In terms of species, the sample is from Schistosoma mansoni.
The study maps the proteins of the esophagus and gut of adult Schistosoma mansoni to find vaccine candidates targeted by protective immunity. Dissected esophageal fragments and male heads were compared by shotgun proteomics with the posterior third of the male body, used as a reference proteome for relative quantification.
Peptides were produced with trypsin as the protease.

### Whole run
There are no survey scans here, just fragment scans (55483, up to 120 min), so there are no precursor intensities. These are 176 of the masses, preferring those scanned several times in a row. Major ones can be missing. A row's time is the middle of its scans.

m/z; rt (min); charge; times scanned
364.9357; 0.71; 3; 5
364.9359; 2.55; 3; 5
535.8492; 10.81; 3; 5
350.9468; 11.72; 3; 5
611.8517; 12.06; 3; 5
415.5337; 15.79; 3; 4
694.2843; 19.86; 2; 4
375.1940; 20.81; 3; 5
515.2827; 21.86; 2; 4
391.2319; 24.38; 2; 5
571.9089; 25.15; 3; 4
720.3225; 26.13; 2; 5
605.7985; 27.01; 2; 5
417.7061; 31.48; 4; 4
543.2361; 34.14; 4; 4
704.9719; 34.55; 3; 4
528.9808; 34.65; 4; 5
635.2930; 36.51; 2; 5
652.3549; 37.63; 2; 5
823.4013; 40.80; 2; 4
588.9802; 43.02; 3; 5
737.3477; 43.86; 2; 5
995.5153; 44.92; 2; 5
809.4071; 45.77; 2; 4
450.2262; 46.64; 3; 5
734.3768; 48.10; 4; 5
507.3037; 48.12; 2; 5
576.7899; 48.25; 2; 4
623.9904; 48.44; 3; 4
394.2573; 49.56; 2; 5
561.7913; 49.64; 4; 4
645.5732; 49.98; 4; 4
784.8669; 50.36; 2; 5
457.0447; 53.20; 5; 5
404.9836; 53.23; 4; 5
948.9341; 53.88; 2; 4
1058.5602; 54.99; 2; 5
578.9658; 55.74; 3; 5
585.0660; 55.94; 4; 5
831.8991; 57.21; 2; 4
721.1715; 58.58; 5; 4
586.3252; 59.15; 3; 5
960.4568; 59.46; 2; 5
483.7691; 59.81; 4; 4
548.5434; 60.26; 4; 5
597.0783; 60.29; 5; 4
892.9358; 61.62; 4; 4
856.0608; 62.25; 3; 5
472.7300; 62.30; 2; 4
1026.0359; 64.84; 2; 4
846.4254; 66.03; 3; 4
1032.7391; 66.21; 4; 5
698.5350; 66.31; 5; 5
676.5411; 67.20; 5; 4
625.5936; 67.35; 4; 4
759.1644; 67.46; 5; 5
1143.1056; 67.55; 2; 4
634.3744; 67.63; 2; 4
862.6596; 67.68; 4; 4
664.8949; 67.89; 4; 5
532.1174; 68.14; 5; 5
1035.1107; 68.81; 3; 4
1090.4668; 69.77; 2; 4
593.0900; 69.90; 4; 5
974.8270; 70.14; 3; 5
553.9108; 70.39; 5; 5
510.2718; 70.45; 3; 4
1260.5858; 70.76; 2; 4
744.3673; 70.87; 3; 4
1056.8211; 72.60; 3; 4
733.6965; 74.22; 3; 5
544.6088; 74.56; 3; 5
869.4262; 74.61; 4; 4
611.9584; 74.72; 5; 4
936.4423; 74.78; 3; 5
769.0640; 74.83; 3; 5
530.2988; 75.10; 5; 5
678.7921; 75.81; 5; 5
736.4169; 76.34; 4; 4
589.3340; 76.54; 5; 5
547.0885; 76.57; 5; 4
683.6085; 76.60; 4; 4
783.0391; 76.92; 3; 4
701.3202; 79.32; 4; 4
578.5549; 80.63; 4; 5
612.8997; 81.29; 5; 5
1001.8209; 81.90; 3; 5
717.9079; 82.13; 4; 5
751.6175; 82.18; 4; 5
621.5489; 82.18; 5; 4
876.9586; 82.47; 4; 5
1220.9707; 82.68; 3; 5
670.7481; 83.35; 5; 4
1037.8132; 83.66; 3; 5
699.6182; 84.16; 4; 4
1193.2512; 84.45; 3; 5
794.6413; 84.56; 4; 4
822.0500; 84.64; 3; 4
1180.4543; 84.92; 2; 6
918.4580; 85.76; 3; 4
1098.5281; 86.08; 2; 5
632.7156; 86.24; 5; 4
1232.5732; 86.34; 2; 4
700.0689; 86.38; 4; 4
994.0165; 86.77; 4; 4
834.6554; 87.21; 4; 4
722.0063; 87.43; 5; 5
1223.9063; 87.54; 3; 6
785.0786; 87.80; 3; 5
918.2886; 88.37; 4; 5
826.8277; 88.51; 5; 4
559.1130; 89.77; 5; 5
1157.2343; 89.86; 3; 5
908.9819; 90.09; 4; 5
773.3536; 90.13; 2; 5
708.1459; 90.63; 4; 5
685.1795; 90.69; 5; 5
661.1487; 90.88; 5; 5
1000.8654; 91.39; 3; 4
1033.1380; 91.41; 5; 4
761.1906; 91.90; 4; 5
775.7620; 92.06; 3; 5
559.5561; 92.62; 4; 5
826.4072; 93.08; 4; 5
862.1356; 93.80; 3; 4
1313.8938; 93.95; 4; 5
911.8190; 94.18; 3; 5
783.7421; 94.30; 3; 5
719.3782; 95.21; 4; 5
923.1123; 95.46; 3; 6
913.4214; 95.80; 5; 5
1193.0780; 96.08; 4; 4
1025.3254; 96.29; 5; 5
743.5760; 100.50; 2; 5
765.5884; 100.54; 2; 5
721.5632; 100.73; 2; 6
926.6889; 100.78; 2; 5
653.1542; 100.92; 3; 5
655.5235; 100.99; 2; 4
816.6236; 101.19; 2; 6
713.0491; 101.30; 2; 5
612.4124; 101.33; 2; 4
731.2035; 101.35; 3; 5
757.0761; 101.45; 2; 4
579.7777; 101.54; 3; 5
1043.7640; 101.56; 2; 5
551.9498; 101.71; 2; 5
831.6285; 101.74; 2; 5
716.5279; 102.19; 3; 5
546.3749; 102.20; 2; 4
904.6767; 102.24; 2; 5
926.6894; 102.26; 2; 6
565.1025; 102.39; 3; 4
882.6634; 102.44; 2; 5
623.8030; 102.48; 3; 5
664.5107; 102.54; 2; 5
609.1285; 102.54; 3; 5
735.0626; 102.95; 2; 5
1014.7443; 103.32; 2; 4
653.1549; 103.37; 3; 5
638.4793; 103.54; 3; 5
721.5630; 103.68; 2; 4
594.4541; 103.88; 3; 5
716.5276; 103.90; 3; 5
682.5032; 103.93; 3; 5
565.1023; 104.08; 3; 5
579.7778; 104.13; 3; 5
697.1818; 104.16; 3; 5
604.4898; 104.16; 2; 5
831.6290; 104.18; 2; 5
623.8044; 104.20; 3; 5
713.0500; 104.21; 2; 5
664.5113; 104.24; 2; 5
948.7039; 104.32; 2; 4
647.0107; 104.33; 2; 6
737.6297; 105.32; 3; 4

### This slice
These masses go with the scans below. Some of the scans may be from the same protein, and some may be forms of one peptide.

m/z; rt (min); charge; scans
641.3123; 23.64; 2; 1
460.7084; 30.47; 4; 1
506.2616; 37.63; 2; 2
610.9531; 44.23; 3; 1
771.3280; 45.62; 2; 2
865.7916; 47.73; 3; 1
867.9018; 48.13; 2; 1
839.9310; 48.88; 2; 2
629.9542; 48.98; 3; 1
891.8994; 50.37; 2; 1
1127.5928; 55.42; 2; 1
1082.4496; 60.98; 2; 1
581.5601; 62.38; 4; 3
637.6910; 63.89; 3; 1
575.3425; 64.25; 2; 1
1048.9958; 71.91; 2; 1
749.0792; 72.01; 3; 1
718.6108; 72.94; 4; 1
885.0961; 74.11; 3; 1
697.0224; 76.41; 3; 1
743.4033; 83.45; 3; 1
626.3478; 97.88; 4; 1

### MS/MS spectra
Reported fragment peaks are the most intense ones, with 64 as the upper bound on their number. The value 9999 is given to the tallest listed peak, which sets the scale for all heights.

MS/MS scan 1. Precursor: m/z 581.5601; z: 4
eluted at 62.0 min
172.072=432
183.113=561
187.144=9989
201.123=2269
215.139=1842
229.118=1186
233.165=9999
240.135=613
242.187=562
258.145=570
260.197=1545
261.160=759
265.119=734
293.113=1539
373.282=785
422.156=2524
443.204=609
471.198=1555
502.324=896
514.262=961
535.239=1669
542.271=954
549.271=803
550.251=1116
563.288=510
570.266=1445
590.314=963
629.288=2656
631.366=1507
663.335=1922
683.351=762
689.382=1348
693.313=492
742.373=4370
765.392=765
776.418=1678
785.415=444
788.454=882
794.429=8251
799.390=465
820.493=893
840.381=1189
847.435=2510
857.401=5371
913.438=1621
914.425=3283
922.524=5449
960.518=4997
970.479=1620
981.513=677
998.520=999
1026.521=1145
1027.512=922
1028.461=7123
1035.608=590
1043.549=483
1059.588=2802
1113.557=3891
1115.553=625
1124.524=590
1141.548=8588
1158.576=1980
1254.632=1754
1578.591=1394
Ion assignments: y2 +IK at 260.197, y3 +L at 373.282, y3++ at 187.144, y4 +E at 502.324, y5 +E at 631.366, y6 +Y at 794.429, y7 +K at 922.524, y8 +I at 1035.608, b2 +FI at 261.160, y2-H2O at 242.187, y6-H2O at 776.418, a2 at 233.165, int. YEE at 422.156, int. DLRE at 514.262, int. YEEL at 535.239, int. KYEE at 550.251
Best match: FIDLREDLDGNIKYEELIK
Probability correct: 90%
From: Putative myosin light chain 1 (A0A3Q0KF84)
Probably mixed in: GHQMPAAFLVVASGLDK, charge 3, m/z 580.97; its peaks: y6 at 590.314, y7 at 689.382, b7 at 693.313, y8 at 788.454, b8 at 840.381

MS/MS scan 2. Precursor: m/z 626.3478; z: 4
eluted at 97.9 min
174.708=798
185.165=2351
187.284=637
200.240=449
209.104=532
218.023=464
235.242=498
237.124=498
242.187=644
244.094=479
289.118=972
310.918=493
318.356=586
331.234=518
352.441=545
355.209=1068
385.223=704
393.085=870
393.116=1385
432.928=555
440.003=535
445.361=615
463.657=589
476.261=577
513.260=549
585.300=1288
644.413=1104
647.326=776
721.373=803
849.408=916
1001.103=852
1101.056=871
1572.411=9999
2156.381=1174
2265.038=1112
Ion assignments: y3 +HAK at 355.209, y5 +TE at 585.300, y7 +TY at 849.408, b6 at 644.413, a3 at 242.187
Best match: GVLKVFLENVIRDAVTYTEHAK
Probability correct: 60%
From: Histone H4 (C4QBN1), if the peptide is right

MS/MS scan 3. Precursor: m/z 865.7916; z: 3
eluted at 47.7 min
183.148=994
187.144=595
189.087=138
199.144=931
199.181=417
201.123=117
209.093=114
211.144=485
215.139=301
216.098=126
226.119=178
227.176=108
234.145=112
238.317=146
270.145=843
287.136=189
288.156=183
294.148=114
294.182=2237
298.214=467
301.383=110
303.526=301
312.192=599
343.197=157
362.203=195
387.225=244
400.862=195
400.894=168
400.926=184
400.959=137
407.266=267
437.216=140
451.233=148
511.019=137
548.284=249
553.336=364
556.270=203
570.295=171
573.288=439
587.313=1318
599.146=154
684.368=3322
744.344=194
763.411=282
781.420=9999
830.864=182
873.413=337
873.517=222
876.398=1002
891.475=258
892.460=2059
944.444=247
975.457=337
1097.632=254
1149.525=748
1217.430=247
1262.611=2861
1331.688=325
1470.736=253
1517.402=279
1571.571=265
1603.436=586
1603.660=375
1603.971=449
Ion assignments: y2 +SK at 234.145, y3 +Q at 362.203, y5 +PQ at 587.313, y6 +P at 684.368, y7 +P at 781.420, b2 +ST at 189.087, b3 +V at 288.156, b4 +V at 387.225, b11 at 1149.525, b12 +L at 1262.611, y7-H2O at 763.411, y8-H2O at 891.475, y8-NH3 at 892.460, b3-H2O at 270.145, int. LP-CO at 183.148, int. IT-CO at 187.144, int. VV at 199.144, int. TV at 201.123, int. LP at 211.144, int. IT at 215.139, int. QS at 216.098, int. QP at 226.119, int. PIT-H2O at 294.182, int. PIT at 312.192, int. TIQ at 343.197, int. PPQQ at 451.233, int. PPPQQ at 548.284, int. PITIQ at 553.336
Best match: STVVSTDKDSELPITIQPPPQQSK
Probability correct: 90%
From: Spc7 domain-containing protein (A0A5K4FCC7)

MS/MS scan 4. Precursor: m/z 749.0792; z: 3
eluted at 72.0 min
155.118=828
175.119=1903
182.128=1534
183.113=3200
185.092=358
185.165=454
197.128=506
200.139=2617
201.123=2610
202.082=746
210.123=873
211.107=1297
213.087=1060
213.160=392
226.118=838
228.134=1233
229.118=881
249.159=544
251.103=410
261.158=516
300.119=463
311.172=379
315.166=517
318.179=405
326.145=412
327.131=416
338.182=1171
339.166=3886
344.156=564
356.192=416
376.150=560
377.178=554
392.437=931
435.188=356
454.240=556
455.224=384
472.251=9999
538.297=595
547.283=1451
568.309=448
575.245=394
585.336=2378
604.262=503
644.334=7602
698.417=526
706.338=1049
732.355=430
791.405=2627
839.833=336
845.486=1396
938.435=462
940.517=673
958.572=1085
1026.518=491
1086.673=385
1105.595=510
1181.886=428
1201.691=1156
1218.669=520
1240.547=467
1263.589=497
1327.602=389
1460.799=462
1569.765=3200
Ion assignments: y2 +NK at 261.158, y3 +G at 318.179, y5 +PG at 472.251, y6 +L at 585.336, y7 +I at 698.417, y8 +F at 845.486, y9 +L at 958.572, y10 +K at 1086.673, y11 +D at 1201.691, b2 +QV at 228.134, b3 +Q at 356.192, b11++ at 644.334, y5-NH3 at 455.224, y6-NH3 at 568.309, y13-NH3 at 1460.799, b2-H2O at 210.123, b2-NH3 at 211.107, b3-H2O at 338.182, b3-NH3 at 339.166, b5-H2O at 538.297, b9-H2O at 1026.518, a2 at 200.139, int. LS-H2O at 183.113, int. SP at 185.092, int. LS at 201.123, int. PD at 213.087, int. SPD at 300.119, int. PGGN at 326.145, int. PDY at 376.150, int. PDYLD at 604.262, int. PDYLDK at 732.355
Best match: QVQLSPDYLDKLFILPGGNK
Probability correct: 99%
From: 2-phosphoxylose phosphatase 1 (A0A3Q0KN94)
Probably mixed in: DLYSNIVLSGGSTM[Oxidation]FPGISDR, charge 3, m/z 749.03; its peaks: y1 at 175.119, b2 at 229.118, y3 at 377.178, y5 at 547.283, b6 at 706.338, y7 at 791.405, y8 at 938.435, y13 at 1327.602

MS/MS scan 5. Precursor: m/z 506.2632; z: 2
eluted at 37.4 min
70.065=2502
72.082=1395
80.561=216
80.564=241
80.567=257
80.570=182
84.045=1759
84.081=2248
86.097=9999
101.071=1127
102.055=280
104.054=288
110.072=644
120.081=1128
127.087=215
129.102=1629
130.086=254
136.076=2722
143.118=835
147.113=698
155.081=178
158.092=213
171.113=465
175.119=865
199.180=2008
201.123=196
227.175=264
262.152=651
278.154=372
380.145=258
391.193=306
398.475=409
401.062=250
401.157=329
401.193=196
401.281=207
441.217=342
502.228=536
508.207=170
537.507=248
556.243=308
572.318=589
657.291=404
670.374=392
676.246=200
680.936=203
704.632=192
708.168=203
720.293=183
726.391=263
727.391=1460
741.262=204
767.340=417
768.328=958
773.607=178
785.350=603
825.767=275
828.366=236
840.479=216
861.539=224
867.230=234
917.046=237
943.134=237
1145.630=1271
Ion assignments: y1 +K at 147.113, y2 +M at 278.154, y3 +Y at 441.217, y4 +D at 556.243, y5 +T at 657.291, y6 +Q at 785.350, b2 +LL at 227.175, y1-H2O at 129.102, y1-NH3 at 130.086, y6-H2O at 767.340, y6-NH3 at 768.328, a2 at 199.180, int. TDY at 380.145, int. QTDY at 508.207, Imm-Q-NH3 at 84.045, Imm-K-NH3 at 84.081, Imm-L/I at 86.097, Imm-Q at 101.071, Imm-M at 104.054, Imm-Y at 136.076
Best match: LLQTDYMK
Probability correct: 99%
From: Glycerol-3-phosphate dehydrogenase [NAD(+)] (A0A5K4EZX0)

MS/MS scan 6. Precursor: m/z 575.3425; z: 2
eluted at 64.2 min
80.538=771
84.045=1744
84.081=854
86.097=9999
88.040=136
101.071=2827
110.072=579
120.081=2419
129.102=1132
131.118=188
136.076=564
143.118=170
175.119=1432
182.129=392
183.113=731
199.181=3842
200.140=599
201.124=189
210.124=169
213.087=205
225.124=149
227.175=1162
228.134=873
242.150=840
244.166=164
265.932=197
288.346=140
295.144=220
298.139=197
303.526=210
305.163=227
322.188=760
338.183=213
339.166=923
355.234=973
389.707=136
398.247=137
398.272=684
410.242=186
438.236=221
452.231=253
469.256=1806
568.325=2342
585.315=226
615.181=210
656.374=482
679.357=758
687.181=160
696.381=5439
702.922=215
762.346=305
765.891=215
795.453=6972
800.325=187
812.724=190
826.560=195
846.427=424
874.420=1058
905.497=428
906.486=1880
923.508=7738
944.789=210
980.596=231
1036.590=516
Ion assignments: y1 +R at 175.119, y2 +F at 322.188, y3 +F at 469.256, y4 +V at 568.325, y5 +Q at 696.381, y6 +V at 795.453, y7 +Q at 923.508, y8 +L at 1036.590, b2 +LL at 227.175, b3 +Q at 355.234, y2-NH3 at 305.163, y3-NH3 at 452.231, y5-NH3 at 679.357, y7-NH3 at 906.486, a2 at 199.181, int. QV-CO at 200.140, int. QV at 228.134, int. LQ at 242.150, int. FF at 295.144, Imm-Q-NH3 at 84.045, Imm-L/I at 86.097, Imm-Q at 101.071, Imm-F at 120.081
Best match: LLQVQVFFR
Probability correct: 99%
From: 2-phosphoxylose phosphatase 1 (A0A3Q0KN94)

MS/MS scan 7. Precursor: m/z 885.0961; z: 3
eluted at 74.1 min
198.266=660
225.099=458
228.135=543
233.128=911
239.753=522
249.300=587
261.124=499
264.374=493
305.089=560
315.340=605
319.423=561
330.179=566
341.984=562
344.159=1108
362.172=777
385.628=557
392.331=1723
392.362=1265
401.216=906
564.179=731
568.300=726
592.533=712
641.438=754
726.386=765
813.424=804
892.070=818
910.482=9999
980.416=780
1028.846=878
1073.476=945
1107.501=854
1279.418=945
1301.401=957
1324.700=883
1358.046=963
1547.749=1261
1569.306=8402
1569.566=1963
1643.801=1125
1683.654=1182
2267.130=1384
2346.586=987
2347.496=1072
Ion assignments: y5 at 726.386, y6 +S at 813.424, y7 +P at 910.482, b9 at 1107.501, int. PYT-H2O at 344.159, int. PYT at 362.172
Best match: [Gln->pyro-Glu]-QYKENSNFLPYTFQPSQFYLR
Probability correct: 60%
From: 2-phosphoxylose phosphatase 1 (A0A3Q0KN94), if the peptide is right

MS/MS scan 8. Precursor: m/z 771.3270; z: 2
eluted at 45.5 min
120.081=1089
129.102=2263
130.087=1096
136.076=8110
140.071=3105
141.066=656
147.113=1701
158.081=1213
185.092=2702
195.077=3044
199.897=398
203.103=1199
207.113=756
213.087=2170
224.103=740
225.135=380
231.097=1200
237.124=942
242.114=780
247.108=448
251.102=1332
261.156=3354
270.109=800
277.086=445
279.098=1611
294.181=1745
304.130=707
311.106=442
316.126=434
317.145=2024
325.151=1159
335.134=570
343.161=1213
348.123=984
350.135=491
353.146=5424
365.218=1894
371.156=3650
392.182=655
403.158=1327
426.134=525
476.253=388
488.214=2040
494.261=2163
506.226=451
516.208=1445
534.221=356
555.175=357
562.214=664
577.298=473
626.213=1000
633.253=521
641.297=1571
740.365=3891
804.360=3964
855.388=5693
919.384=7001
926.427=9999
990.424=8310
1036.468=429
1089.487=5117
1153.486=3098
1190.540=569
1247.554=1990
Ion assignments: y1 +K at 147.113, y2 +F at 294.181, y3 +A at 365.218, y4 +E at 494.261, y5 +M[Oxidation] at 641.297, y6 +Y at 804.360, y7 +D at 919.384, y8 +A at 990.424, y9 +Y at 1153.486, b2 +ET at 231.097, y1-H2O at 129.102, y1-NH3 at 130.087, y4-H2O at 476.253, y5-CH4SO at 577.298, y6-CH4SO at 740.365, y7-CH4SO at 855.388, y8-CH4SO at 926.427, y9-CH4SO at 1089.487, y10-CH4SO at 1190.540, y11-CH4SO at 1247.554, b2-H2O at 213.087, b3-H2O at 270.109, b4-H2O at 371.156, b5-H2O at 534.221, a2 at 203.103, int. DY-CO at 251.102, int. M[Oxidation]E at 277.086, int. DY at 279.098, int. YM[Oxidation] at 311.106, int. M[Oxidation]EA at 348.123, int. YAD at 350.135, int. DYM[Oxidation] at 426.134, int. DYM[Oxidation]E at 555.175, Imm-F at 120.081, Imm-Y at 136.076
Best match: ETGTYADYM[Oxidation]EAFK
Probability correct: 99%
From: Putative myosin light chain 1 (A0A3Q0KF84)

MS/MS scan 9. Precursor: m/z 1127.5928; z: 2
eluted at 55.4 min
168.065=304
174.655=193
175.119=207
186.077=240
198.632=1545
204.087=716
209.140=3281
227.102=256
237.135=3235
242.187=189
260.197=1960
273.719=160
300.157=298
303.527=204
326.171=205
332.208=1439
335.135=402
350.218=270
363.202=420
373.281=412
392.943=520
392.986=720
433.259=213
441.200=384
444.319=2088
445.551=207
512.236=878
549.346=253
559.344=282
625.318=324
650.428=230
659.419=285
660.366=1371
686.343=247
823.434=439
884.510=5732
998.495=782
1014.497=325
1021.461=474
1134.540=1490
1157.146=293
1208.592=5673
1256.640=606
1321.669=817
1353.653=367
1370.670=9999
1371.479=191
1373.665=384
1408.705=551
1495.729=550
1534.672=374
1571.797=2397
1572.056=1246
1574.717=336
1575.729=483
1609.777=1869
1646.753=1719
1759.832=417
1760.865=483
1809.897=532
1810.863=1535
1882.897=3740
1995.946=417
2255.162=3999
Ion assignments: y2 +LK at 260.197, y3 +I at 373.281, y4 +A at 444.319, y5 +D at 559.344, y8 +PEV at 884.510, b2 +HV at 237.135, b3 +L at 350.218, b12 at 1370.670, b16 at 1810.863, y2-H2O at 242.187, b3-H2O at 332.208, b4-H2O at 433.259, b12-NH3 at 1353.653, a2 at 209.140, int. PE at 227.102, int. DAI at 300.157, int. PEV at 326.171, int. DPEV at 441.200, int. PEVDA at 512.236, int. PEVDAI at 625.318
Best match: HVLTGYGERLEDPEVDAILK
Probability correct: 90%
From: Putative myosin light chain 1 (A0A3Q0KF84)

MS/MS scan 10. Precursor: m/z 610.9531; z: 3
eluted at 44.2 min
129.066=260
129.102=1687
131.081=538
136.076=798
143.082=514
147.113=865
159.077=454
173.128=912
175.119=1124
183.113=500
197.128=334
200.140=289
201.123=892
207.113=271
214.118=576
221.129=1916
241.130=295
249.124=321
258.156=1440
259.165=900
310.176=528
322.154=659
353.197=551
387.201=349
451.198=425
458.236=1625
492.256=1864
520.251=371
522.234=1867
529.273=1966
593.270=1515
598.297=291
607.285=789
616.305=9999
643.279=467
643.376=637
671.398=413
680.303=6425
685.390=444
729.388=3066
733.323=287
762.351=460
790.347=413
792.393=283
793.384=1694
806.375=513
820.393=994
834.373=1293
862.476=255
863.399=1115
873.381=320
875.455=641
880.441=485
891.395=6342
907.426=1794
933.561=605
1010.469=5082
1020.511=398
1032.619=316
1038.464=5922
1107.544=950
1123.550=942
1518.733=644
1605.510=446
Ion assignments: y1 +R at 175.119, y2 +M[Oxidation] at 322.154, y3 +E at 451.198, y4 +A at 522.234, y5 +A at 593.270, y6 +S at 680.303, y7 +I at 793.384, b2 +TF at 249.124, b4 +DR at 520.251, b7 +EGQ at 834.373, b8 +G at 891.395, b9 +F at 1038.464, y2-CH4SO at 258.156, y3-CH4SO at 387.201, y4-CH4SO at 458.236, y5-CH4SO at 529.273, y6-CH4SO at 616.305, y7-CH4SO at 729.388, y14-CH4SO at 1518.733, b8-H2O at 873.381, a2 at 221.129, a4 at 492.256, a7 at 806.375, a8 at 863.399, a9 at 1010.469
Best match: TFDREGQGFISAAEM[Oxidation]R
Probability correct: 99%
From: Putative myosin light chain 1 (A0A3Q0KF84)

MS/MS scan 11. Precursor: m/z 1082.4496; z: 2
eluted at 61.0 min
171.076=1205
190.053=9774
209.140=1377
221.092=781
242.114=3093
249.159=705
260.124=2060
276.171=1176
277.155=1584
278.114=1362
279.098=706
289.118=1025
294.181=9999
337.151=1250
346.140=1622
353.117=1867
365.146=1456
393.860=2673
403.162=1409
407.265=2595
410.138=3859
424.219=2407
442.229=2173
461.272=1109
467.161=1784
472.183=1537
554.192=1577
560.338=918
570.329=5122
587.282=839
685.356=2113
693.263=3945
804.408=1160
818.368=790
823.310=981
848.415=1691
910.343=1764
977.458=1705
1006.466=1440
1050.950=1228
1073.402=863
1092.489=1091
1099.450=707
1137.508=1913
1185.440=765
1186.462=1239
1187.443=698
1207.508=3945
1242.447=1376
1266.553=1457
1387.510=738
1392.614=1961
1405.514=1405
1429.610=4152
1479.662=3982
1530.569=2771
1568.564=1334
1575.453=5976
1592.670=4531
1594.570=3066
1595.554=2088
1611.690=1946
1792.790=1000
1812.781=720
Ion assignments: y2 +FK at 294.181, y3 +L at 407.265, y4 +Y at 570.329, y5 +D at 685.356, y6 +Y at 848.415, y7 +E at 977.458, y8 +D at 1092.489, y9 +D at 1207.508, y12 +SGK at 1479.662, b1 +[Acetyl]-M[Oxidation] at 190.053, b2 +Y at 353.117, b3 +G at 410.138, b4 +G at 467.161, b5 +S at 554.192, b11 at 1187.443, b14 +EYD at 1594.570, y2-H2O at 276.171, y2-NH3 at 277.155, b2-CH4SO at 289.118, b3-CH4SO at 346.140, b4-CH4SO at 403.162, b14-CH4SO at 1530.569, int. YG at 221.092, int. YGG at 278.114, int. YD at 279.098, int. YGGS at 365.146
Best match: [Acetyl]-M[Oxidation]YGGSMSGKDDEYDYLFK
Probability correct: 99%
From: a variant or close relative of Ras-related protein Rab-25 (A0AA82N7T2)
Probably mixed in: STAISLYYEMSDEDVQSVK, charge 2, m/z 1083.00; its peaks: b3 at 260.124, y4 at 461.272, y5 at 560.338, y7 at 804.408, y9 at 1006.466, y10 at 1137.508, y11 at 1266.553, y12 at 1429.610, y13 at 1592.670, y15 at 1792.790

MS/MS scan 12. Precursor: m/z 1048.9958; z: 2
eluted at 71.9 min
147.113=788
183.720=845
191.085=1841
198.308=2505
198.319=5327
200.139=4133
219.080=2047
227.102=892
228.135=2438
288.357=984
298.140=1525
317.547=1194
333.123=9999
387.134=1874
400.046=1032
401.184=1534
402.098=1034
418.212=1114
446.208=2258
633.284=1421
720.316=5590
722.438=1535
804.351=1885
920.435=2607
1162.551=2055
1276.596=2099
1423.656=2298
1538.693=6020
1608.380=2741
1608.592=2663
Ion assignments: y1 +K at 147.113, y5 at 633.284, y6 +S at 720.316, y8 +SI at 920.435, y10 +IE at 1162.551, y11 +N at 1276.596, y12 +F at 1423.656, y13 +D at 1538.693, b2 +SM at 219.080, b3 +N at 333.123, b4 +I at 446.208, b7-NH3 at 804.351, a2 at 191.085, a4 at 418.212, int. NI-CO at 200.139, int. NI at 228.135
Best match: SMNILDFNIESISNEENK
Probability correct: 99%
From: Spc7 domain-containing protein (A0A5K4FCC7)

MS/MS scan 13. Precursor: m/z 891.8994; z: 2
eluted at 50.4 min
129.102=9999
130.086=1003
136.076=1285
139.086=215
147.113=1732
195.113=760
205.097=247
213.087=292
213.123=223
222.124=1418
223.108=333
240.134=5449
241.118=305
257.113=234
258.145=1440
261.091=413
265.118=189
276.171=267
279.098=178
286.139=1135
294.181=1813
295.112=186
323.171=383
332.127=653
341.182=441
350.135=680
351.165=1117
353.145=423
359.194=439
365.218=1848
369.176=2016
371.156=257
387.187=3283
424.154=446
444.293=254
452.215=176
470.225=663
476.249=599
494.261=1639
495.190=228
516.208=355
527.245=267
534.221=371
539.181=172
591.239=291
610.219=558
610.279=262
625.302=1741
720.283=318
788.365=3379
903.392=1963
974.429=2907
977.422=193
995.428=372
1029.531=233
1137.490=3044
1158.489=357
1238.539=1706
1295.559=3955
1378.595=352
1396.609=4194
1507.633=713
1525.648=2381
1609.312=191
Relative to scan 8, this peptide measures about 241.14 Da heavier. The peaks in common include scan 8's y1, y2, y3 and y4.
Ion assignments: y1 +K at 147.113, y2 +F at 294.181, y3 +A at 365.218, y4 +E at 494.261, y5 +M at 625.302, y6 +Y at 788.365, y7 +D at 903.392, y8 +A at 974.429, y9 +Y at 1137.490, y10 +T at 1238.539, y11 +G at 1295.559, y12 +T at 1396.609, y13 +E at 1525.648, b2 +EK at 258.145, b3 +E at 387.187, b9 at 995.428, b10 +Y at 1158.489, y1-H2O at 129.102, y1-NH3 at 130.086, y2-H2O at 276.171, y4-H2O at 476.249, y12-H2O at 1378.595, y13-H2O at 1507.633, b2-H2O at 240.134, b2-NH3 at 241.118, b3-H2O at 369.176, b4-H2O at 470.225, b5-H2O at 527.245, b9-H2O at 977.422, a3 at 359.194, int. ME at 261.091, int. TY at 265.118, int. DY at 279.098, int. YM at 295.112, int. MEA at 332.127, int. YAD at 350.135, int. YME at 424.154, int. YMEA at 495.190, int. DYME at 539.181, Imm-Y at 136.076
Best match: EKETGTYADYMEAFK
Probability correct: 99%
From: Putative myosin light chain 1 (A0A3Q0KF84)

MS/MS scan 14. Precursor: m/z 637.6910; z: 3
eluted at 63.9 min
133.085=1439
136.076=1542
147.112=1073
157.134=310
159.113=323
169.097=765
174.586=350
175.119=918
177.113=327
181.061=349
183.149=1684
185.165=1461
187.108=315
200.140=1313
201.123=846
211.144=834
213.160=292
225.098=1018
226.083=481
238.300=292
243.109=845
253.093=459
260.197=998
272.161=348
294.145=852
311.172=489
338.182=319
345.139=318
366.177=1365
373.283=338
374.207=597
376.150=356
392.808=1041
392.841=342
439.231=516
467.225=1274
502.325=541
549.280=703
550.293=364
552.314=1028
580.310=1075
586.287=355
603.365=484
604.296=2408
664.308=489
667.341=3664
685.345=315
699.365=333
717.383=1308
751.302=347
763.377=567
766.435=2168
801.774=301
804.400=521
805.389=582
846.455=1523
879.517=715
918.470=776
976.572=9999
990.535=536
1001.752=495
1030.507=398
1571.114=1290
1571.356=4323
Ion assignments: y1 +K at 147.112, y2 +L at 260.197, y3 +I at 373.283, y4 +E at 502.325, y5 +T at 603.365, y6 +Y at 766.435, y7 +I at 879.517, y8 +P at 976.572, b2 +QN at 243.109, b6 at 685.345, b2-H2O at 225.098, b2-NH3 at 226.083, b3-H2O at 338.182, b4-H2O at 439.231, b5-H2O at 552.314, b6-H2O at 667.341, b7-H2O at 804.400, b7-NH3 at 805.389, b8-NH3 at 918.470, int. IP-CO at 183.149, int. IP at 211.144, int. DH at 253.093, int. LDH at 366.177, int. PIY at 374.207, int. TLDH at 467.225, int. PIYTE at 604.296, int. PIYTEI at 717.383, Imm-Y at 136.076
Best match: QNITLDHIPIYTEILK
Probability correct: 99%
From: Spc7 domain-containing protein (A0A5K4FCC7)

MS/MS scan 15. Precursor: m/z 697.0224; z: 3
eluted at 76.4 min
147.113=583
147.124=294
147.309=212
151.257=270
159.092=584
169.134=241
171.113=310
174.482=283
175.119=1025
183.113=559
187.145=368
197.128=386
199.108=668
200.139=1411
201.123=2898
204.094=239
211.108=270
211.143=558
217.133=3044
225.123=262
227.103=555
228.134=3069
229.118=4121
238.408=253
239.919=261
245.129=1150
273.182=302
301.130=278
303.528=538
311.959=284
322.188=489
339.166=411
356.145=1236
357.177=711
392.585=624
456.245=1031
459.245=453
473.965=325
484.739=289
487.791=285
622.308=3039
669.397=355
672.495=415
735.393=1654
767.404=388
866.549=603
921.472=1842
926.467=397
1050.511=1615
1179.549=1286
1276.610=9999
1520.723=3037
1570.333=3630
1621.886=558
Ion assignments: y1 +R at 175.119, y2 +F at 322.188, y3 +H at 459.245, y4 +Y at 622.308, y5 +I at 735.393, y6 +W at 921.472, y7 +E at 1050.511, y8 +E at 1179.549, y9 +P at 1276.610, y11 +PF at 1520.723, b2 +VE at 229.118, b4 +IN at 456.245, b2-H2O at 211.108, a2 at 201.123, int. PE-CO at 199.108, int. IN-CO at 200.139, int. IP at 211.143, int. PF-CO at 217.133, int. PE at 227.103, int. IN at 228.134, int. PF at 245.129, int. YH at 301.130, int. EIN-H2O at 339.166, int. PEE at 356.145, int. EIN at 357.177, Imm-W at 159.092
Best match: VEINIPFPEEWIYHFR
Probability correct: 99%
From: Spc7 domain-containing protein (A0A5K4FCC7)

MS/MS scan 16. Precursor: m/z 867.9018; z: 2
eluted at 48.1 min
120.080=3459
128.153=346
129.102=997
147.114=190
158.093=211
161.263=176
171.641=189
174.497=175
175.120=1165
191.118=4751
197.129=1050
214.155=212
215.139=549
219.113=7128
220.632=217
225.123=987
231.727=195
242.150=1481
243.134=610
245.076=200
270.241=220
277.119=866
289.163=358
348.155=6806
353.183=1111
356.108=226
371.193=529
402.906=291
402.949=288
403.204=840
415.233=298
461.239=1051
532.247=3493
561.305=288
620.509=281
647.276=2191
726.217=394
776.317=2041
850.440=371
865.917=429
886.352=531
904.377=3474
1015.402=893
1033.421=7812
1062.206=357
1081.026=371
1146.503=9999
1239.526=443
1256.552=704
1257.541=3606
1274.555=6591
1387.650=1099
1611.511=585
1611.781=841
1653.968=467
Ion assignments: y1 +R at 175.120, y2 +N at 289.163, y3 +N at 403.204, y4 +E at 532.247, y5 +D at 647.276, y6 +E at 776.317, y7 +Q at 904.377, y8 +E at 1033.421, y9 +L at 1146.503, y10 +Q at 1274.555, y11 +I at 1387.650, b2 +AF at 219.113, b3 +E at 348.155, b4 +I at 461.239, y1-NH3 at 158.093, y8-H2O at 1015.402, y10-H2O at 1256.552, y10-NH3 at 1257.541, a2 at 191.118, int. IQ-CO at 214.155, int. EI-CO at 215.139, int. EI-H2O at 225.123, int. IQ at 242.150, int. EI at 243.134, int. ED at 245.076, int. FE at 277.119, int. EIQ-H2O at 353.183, int. EIQ at 371.193, Imm-F at 120.080
Best match: AFEIQLEQEDENNR
Probability correct: 99%
From: Spc7 domain-containing protein (A0A5K4FCC7)

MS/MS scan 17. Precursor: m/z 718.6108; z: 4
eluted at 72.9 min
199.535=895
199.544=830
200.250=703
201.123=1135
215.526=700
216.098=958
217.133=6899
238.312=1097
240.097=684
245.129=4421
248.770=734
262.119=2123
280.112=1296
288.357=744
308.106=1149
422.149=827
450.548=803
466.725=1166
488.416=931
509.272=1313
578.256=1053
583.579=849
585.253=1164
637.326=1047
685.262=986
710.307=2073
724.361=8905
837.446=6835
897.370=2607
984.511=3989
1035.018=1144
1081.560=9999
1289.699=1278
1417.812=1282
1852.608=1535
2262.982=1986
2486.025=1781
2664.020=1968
Ion assignments: y4 at 509.272, y5 +Q at 637.326, y6 +S at 724.361, y7 +L at 837.446, y8 +F at 984.511, y9 +P at 1081.560, b6 at 710.307, int. SL at 201.123, int. SQ at 216.098, int. PF-CO at 217.133, int. PF at 245.129, int. FN at 262.119, int. FC[Carbamidomethyl]-CO at 280.112, int. FC[Carbamidomethyl] at 308.106, int. C[Carbamidomethyl]FN at 422.149
Best match: HSLENEKLFC[Carbamidomethyl]FNLSAPFLSQFNTK
Probability correct: 90%
From: Adenosine kinase (Smp_008360, A0A3Q0KC34)

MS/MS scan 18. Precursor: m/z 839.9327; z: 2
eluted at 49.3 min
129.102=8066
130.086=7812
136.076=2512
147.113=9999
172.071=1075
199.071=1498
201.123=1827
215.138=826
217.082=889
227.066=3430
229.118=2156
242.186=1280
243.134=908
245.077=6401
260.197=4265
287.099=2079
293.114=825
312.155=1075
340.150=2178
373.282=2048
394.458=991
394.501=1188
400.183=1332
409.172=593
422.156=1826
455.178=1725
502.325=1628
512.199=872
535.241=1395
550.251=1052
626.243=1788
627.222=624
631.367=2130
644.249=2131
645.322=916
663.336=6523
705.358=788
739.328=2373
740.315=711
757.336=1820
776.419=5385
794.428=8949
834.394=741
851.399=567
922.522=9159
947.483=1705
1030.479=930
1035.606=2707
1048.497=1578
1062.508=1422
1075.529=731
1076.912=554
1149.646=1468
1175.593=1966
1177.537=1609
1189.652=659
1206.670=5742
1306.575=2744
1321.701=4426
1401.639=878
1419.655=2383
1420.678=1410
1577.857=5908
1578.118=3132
Compared with scan 1, this peptide measures about 644.36 Da lighter. Shared peaks include scan 1's y2, y3, y4, y5, y6, y7 and y8.
Ion assignments: y1 +K at 147.113, y2 +I at 260.197, y3 +L at 373.282, y4 +E at 502.325, y5 +E at 631.367, y6 +Y at 794.428, y7 +K at 922.522, y8 +I at 1035.606, y9 +N at 1149.646, y10 +G at 1206.670, y11 +D at 1321.701, b2 +ED at 245.077, b6 at 644.249, b7 +I at 757.336, b9 +KY at 1048.497, b10 +E at 1177.537, b11 +E at 1306.575, b12 +L at 1419.655, y1-H2O at 129.102, y1-NH3 at 130.086, y2-H2O at 242.186, y6-H2O at 776.419, y10-NH3 at 1189.652, b2-H2O at 227.066, b3-H2O at 340.150, b4-H2O at 455.178, b5-H2O at 512.199, b6-H2O at 626.243, b6-NH3 at 627.222, b7-H2O at 739.328, b7-NH3 at 740.315, b9-H2O at 1030.479, b12-H2O at 1401.639, a2 at 217.082, int. GN at 172.071, int. DL-CO at 201.123, int. EL-CO at 215.138, int. DL at 229.118, int. EL at 243.134, int. DGN at 287.099, int. YE at 293.114, int. LDGN at 400.183, int. YEE at 422.156, int. YEEL at 535.241, int. KYEE at 550.251, Imm-Y at 136.076
Best match: EDLDGNIKYEELIK
Probability correct: 99%
From: Putative myosin light chain 1 (A0A3Q0KF84)

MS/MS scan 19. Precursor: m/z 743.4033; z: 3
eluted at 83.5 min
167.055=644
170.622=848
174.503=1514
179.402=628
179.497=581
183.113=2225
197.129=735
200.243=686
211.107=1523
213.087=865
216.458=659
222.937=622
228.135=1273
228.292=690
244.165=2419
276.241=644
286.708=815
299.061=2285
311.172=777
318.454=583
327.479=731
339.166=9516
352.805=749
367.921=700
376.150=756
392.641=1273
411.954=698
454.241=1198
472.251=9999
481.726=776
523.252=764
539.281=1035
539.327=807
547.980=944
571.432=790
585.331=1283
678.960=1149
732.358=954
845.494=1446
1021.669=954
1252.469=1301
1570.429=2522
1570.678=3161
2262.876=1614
Relative to scan 4, this peptide measures about 17.03 Da lighter. Recurring here: scan 4's y5, y6 and y8. Moved by the same mass: scan 4's b2 to 211.107, b3 to 339.166.
Ion assignments: y5 at 472.251, y6 +L at 585.331, y8 +FI at 845.494, b2 +[Gln->pyro-Glu]-QV at 211.107, b3 +Q at 339.166, b5 +LS at 539.281, a2 at 183.113, a3 at 311.172, int. PD at 213.087, int. VQ at 228.135, int. PDY at 376.150, int. PDYLDK at 732.358
Best match: [Gln->pyro-Glu]-QVQLSPDYLDKLFILPGGNK
Probability correct: 90%
From: 2-phosphoxylose phosphatase 1 (A0A3Q0KN94)

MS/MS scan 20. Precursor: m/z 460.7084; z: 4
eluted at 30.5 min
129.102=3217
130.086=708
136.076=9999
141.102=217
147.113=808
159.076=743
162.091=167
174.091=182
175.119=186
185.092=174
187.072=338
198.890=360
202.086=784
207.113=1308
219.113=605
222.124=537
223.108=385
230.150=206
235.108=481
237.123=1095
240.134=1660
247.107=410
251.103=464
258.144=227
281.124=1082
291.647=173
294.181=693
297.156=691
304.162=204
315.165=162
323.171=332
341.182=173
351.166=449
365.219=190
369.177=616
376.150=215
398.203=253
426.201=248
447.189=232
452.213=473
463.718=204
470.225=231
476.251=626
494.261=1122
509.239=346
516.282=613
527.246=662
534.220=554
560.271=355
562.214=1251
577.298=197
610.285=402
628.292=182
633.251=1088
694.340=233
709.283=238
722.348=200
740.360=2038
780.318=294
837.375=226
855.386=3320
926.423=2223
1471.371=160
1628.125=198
Ion assignments: none
Best match: no reliable match

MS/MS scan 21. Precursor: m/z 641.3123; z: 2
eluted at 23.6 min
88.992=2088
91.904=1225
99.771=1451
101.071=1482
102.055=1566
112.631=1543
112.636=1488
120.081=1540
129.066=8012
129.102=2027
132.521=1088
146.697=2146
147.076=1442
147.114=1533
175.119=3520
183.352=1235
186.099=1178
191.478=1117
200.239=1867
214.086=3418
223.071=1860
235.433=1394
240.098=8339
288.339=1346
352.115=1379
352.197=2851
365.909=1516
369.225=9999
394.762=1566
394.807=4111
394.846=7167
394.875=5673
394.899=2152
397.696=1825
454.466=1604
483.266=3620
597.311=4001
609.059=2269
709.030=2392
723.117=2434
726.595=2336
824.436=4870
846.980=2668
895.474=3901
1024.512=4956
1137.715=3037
Ion assignments: y1 +R at 175.119, y3 +PP at 369.225, y4 +N at 483.266, y5 +N at 597.311, y7 +NL at 824.436, y8 +A at 895.474, y9 +E at 1024.512, y3-NH3 at 352.197, b2-H2O at 240.098, a1 at 102.055, Imm-Q at 101.071
Best match: EQEANLNNPPR
Probability correct: 99%
From: Ras-related protein Rab-13 (G4LXZ3)

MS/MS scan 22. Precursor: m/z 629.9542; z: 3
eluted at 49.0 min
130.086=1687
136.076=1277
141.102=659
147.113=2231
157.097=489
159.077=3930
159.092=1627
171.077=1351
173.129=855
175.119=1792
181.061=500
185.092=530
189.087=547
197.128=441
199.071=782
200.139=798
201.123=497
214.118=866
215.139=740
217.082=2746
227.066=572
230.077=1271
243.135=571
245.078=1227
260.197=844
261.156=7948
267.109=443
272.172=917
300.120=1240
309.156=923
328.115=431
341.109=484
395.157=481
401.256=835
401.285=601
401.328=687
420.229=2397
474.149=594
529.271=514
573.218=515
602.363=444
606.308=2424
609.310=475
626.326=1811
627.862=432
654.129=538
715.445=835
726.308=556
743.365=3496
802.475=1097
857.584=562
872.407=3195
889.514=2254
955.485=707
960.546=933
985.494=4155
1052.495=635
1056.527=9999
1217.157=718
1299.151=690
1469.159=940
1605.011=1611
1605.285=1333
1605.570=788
Ion assignments: y1 +K at 147.113, y2 +L at 260.197, y3 +C[Carbamidomethyl] at 420.229, y4 +W at 606.308, y5 +H at 743.365, y6 +E at 872.407, y7 +L at 985.494, y8 +A at 1056.527, b2 +SA at 159.077, y1-NH3 at 130.086, y10-H2O++ at 626.326, b13-NH3++ at 726.308, int. TD-CO at 189.087, int. TD-H2O at 199.071, int. NV at 214.118, int. LE-CO at 215.139, int. TD at 217.082, int. DE-H2O at 227.066, int. DN at 230.077, int. LE at 243.135, int. DE at 245.078, int. EH at 267.109, int. DEDN at 474.149, Imm-W at 159.092
Best match: SATDEDNVALEHWC[Carbamidomethyl]LK
Probability correct: 99%
From: 28S ribosomal protein S28, mitochondrial (A0A3Q0KQD1)

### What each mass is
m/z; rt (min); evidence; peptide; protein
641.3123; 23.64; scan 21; EQEANLNNPPR; Ras-related protein Rab-13 (G4LXZ3)
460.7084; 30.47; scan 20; no label; -
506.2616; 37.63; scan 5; LLQTDYMK; Glycerol-3-phosphate dehydrogenase [NAD(+)] (A0A5K4EZX0)
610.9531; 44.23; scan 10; TFDREGQGFISAAEM[Oxidation]R; Putative myosin light chain 1 (A0A3Q0KF84)
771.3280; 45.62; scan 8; ETGTYADYM[Oxidation]EAFK; Putative myosin light chain 1 (A0A3Q0KF84)
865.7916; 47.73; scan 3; STVVSTDKDSELPITIQPPPQQSK; Spc7 domain-containing protein (A0A5K4FCC7)
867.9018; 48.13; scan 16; AFEIQLEQEDENNR; Spc7 domain-containing protein (A0A5K4FCC7)
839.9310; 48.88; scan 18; EDLDGNIKYEELIK; Putative myosin light chain 1 (A0A3Q0KF84)
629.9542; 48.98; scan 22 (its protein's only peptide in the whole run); SATDEDNVALEHWC[Carbamidomethyl]LK; 28S ribosomal protein S28, mitochondrial (A0A3Q0KQD1) (rests on one peptide)
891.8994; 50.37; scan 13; EKETGTYADYMEAFK; Putative myosin light chain 1 (A0A3Q0KF84)
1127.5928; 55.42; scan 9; HVLTGYGERLEDPEVDAILK; Putative myosin light chain 1 (A0A3Q0KF84)
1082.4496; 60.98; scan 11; [Acetyl]-M[Oxidation]YGGSMSGKDDEYDYLFK; a variant or close relative of Ras-related protein Rab-25 (A0AA82N7T2)
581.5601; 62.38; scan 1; FIDLREDLDGNIKYEELIK; Putative myosin light chain 1 (A0A3Q0KF84)
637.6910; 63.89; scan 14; QNITLDHIPIYTEILK; Spc7 domain-containing protein (A0A5K4FCC7)
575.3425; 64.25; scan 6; LLQVQVFFR; 2-phosphoxylose phosphatase 1 (A0A3Q0KN94)
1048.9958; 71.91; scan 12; SMNILDFNIESISNEENK; Spc7 domain-containing protein (A0A5K4FCC7)
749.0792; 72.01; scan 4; QVQLSPDYLDKLFILPGGNK; 2-phosphoxylose phosphatase 1 (A0A3Q0KN94)
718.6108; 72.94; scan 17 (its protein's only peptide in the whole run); HSLENEKLFC[Carbamidomethyl]FNLSAPFLSQFNTK; Adenosine kinase (A0A3Q0KC34) (rests on one peptide)
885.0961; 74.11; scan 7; [Gln->pyro-Glu]-QYKENSNFLPYTFQPSQFYLR (uncertain); 2-phosphoxylose phosphatase 1 (A0A3Q0KN94), if the peptide is right
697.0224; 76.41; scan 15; VEINIPFPEEWIYHFR; Spc7 domain-containing protein (A0A5K4FCC7)
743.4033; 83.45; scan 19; [Gln->pyro-Glu]-QVQLSPDYLDKLFILPGGNK; 2-phosphoxylose phosphatase 1 (A0A3Q0KN94)
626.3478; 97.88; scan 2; GVLKVFLENVIRDAVTYTEHAK (uncertain); Histone H4 (C4QBN1), if the peptide is right

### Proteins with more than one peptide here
- Scans 1, 8, 9, 10, 13 and 18: 6 peptides of Putative myosin light chain 1 (A0A3Q0KF84). These scans cover residues 79-148 of its 156 residues.
- Scans 3, 12, 14, 15 and 16: 5 peptides of Spc7 domain-containing protein (A0A5K4FCC7). These scans cover residues 1458-1499, 1563-1576, 1729-1744 and 1938-1953 of its 2207 residues.
- Scans 4, 6 and 19: 2 peptides of 2-phosphoxylose phosphatase 1 (A0A3Q0KN94). These scans cover residues 7-15 and 60-79 of its 423 residues. Scan 7 may belong here too.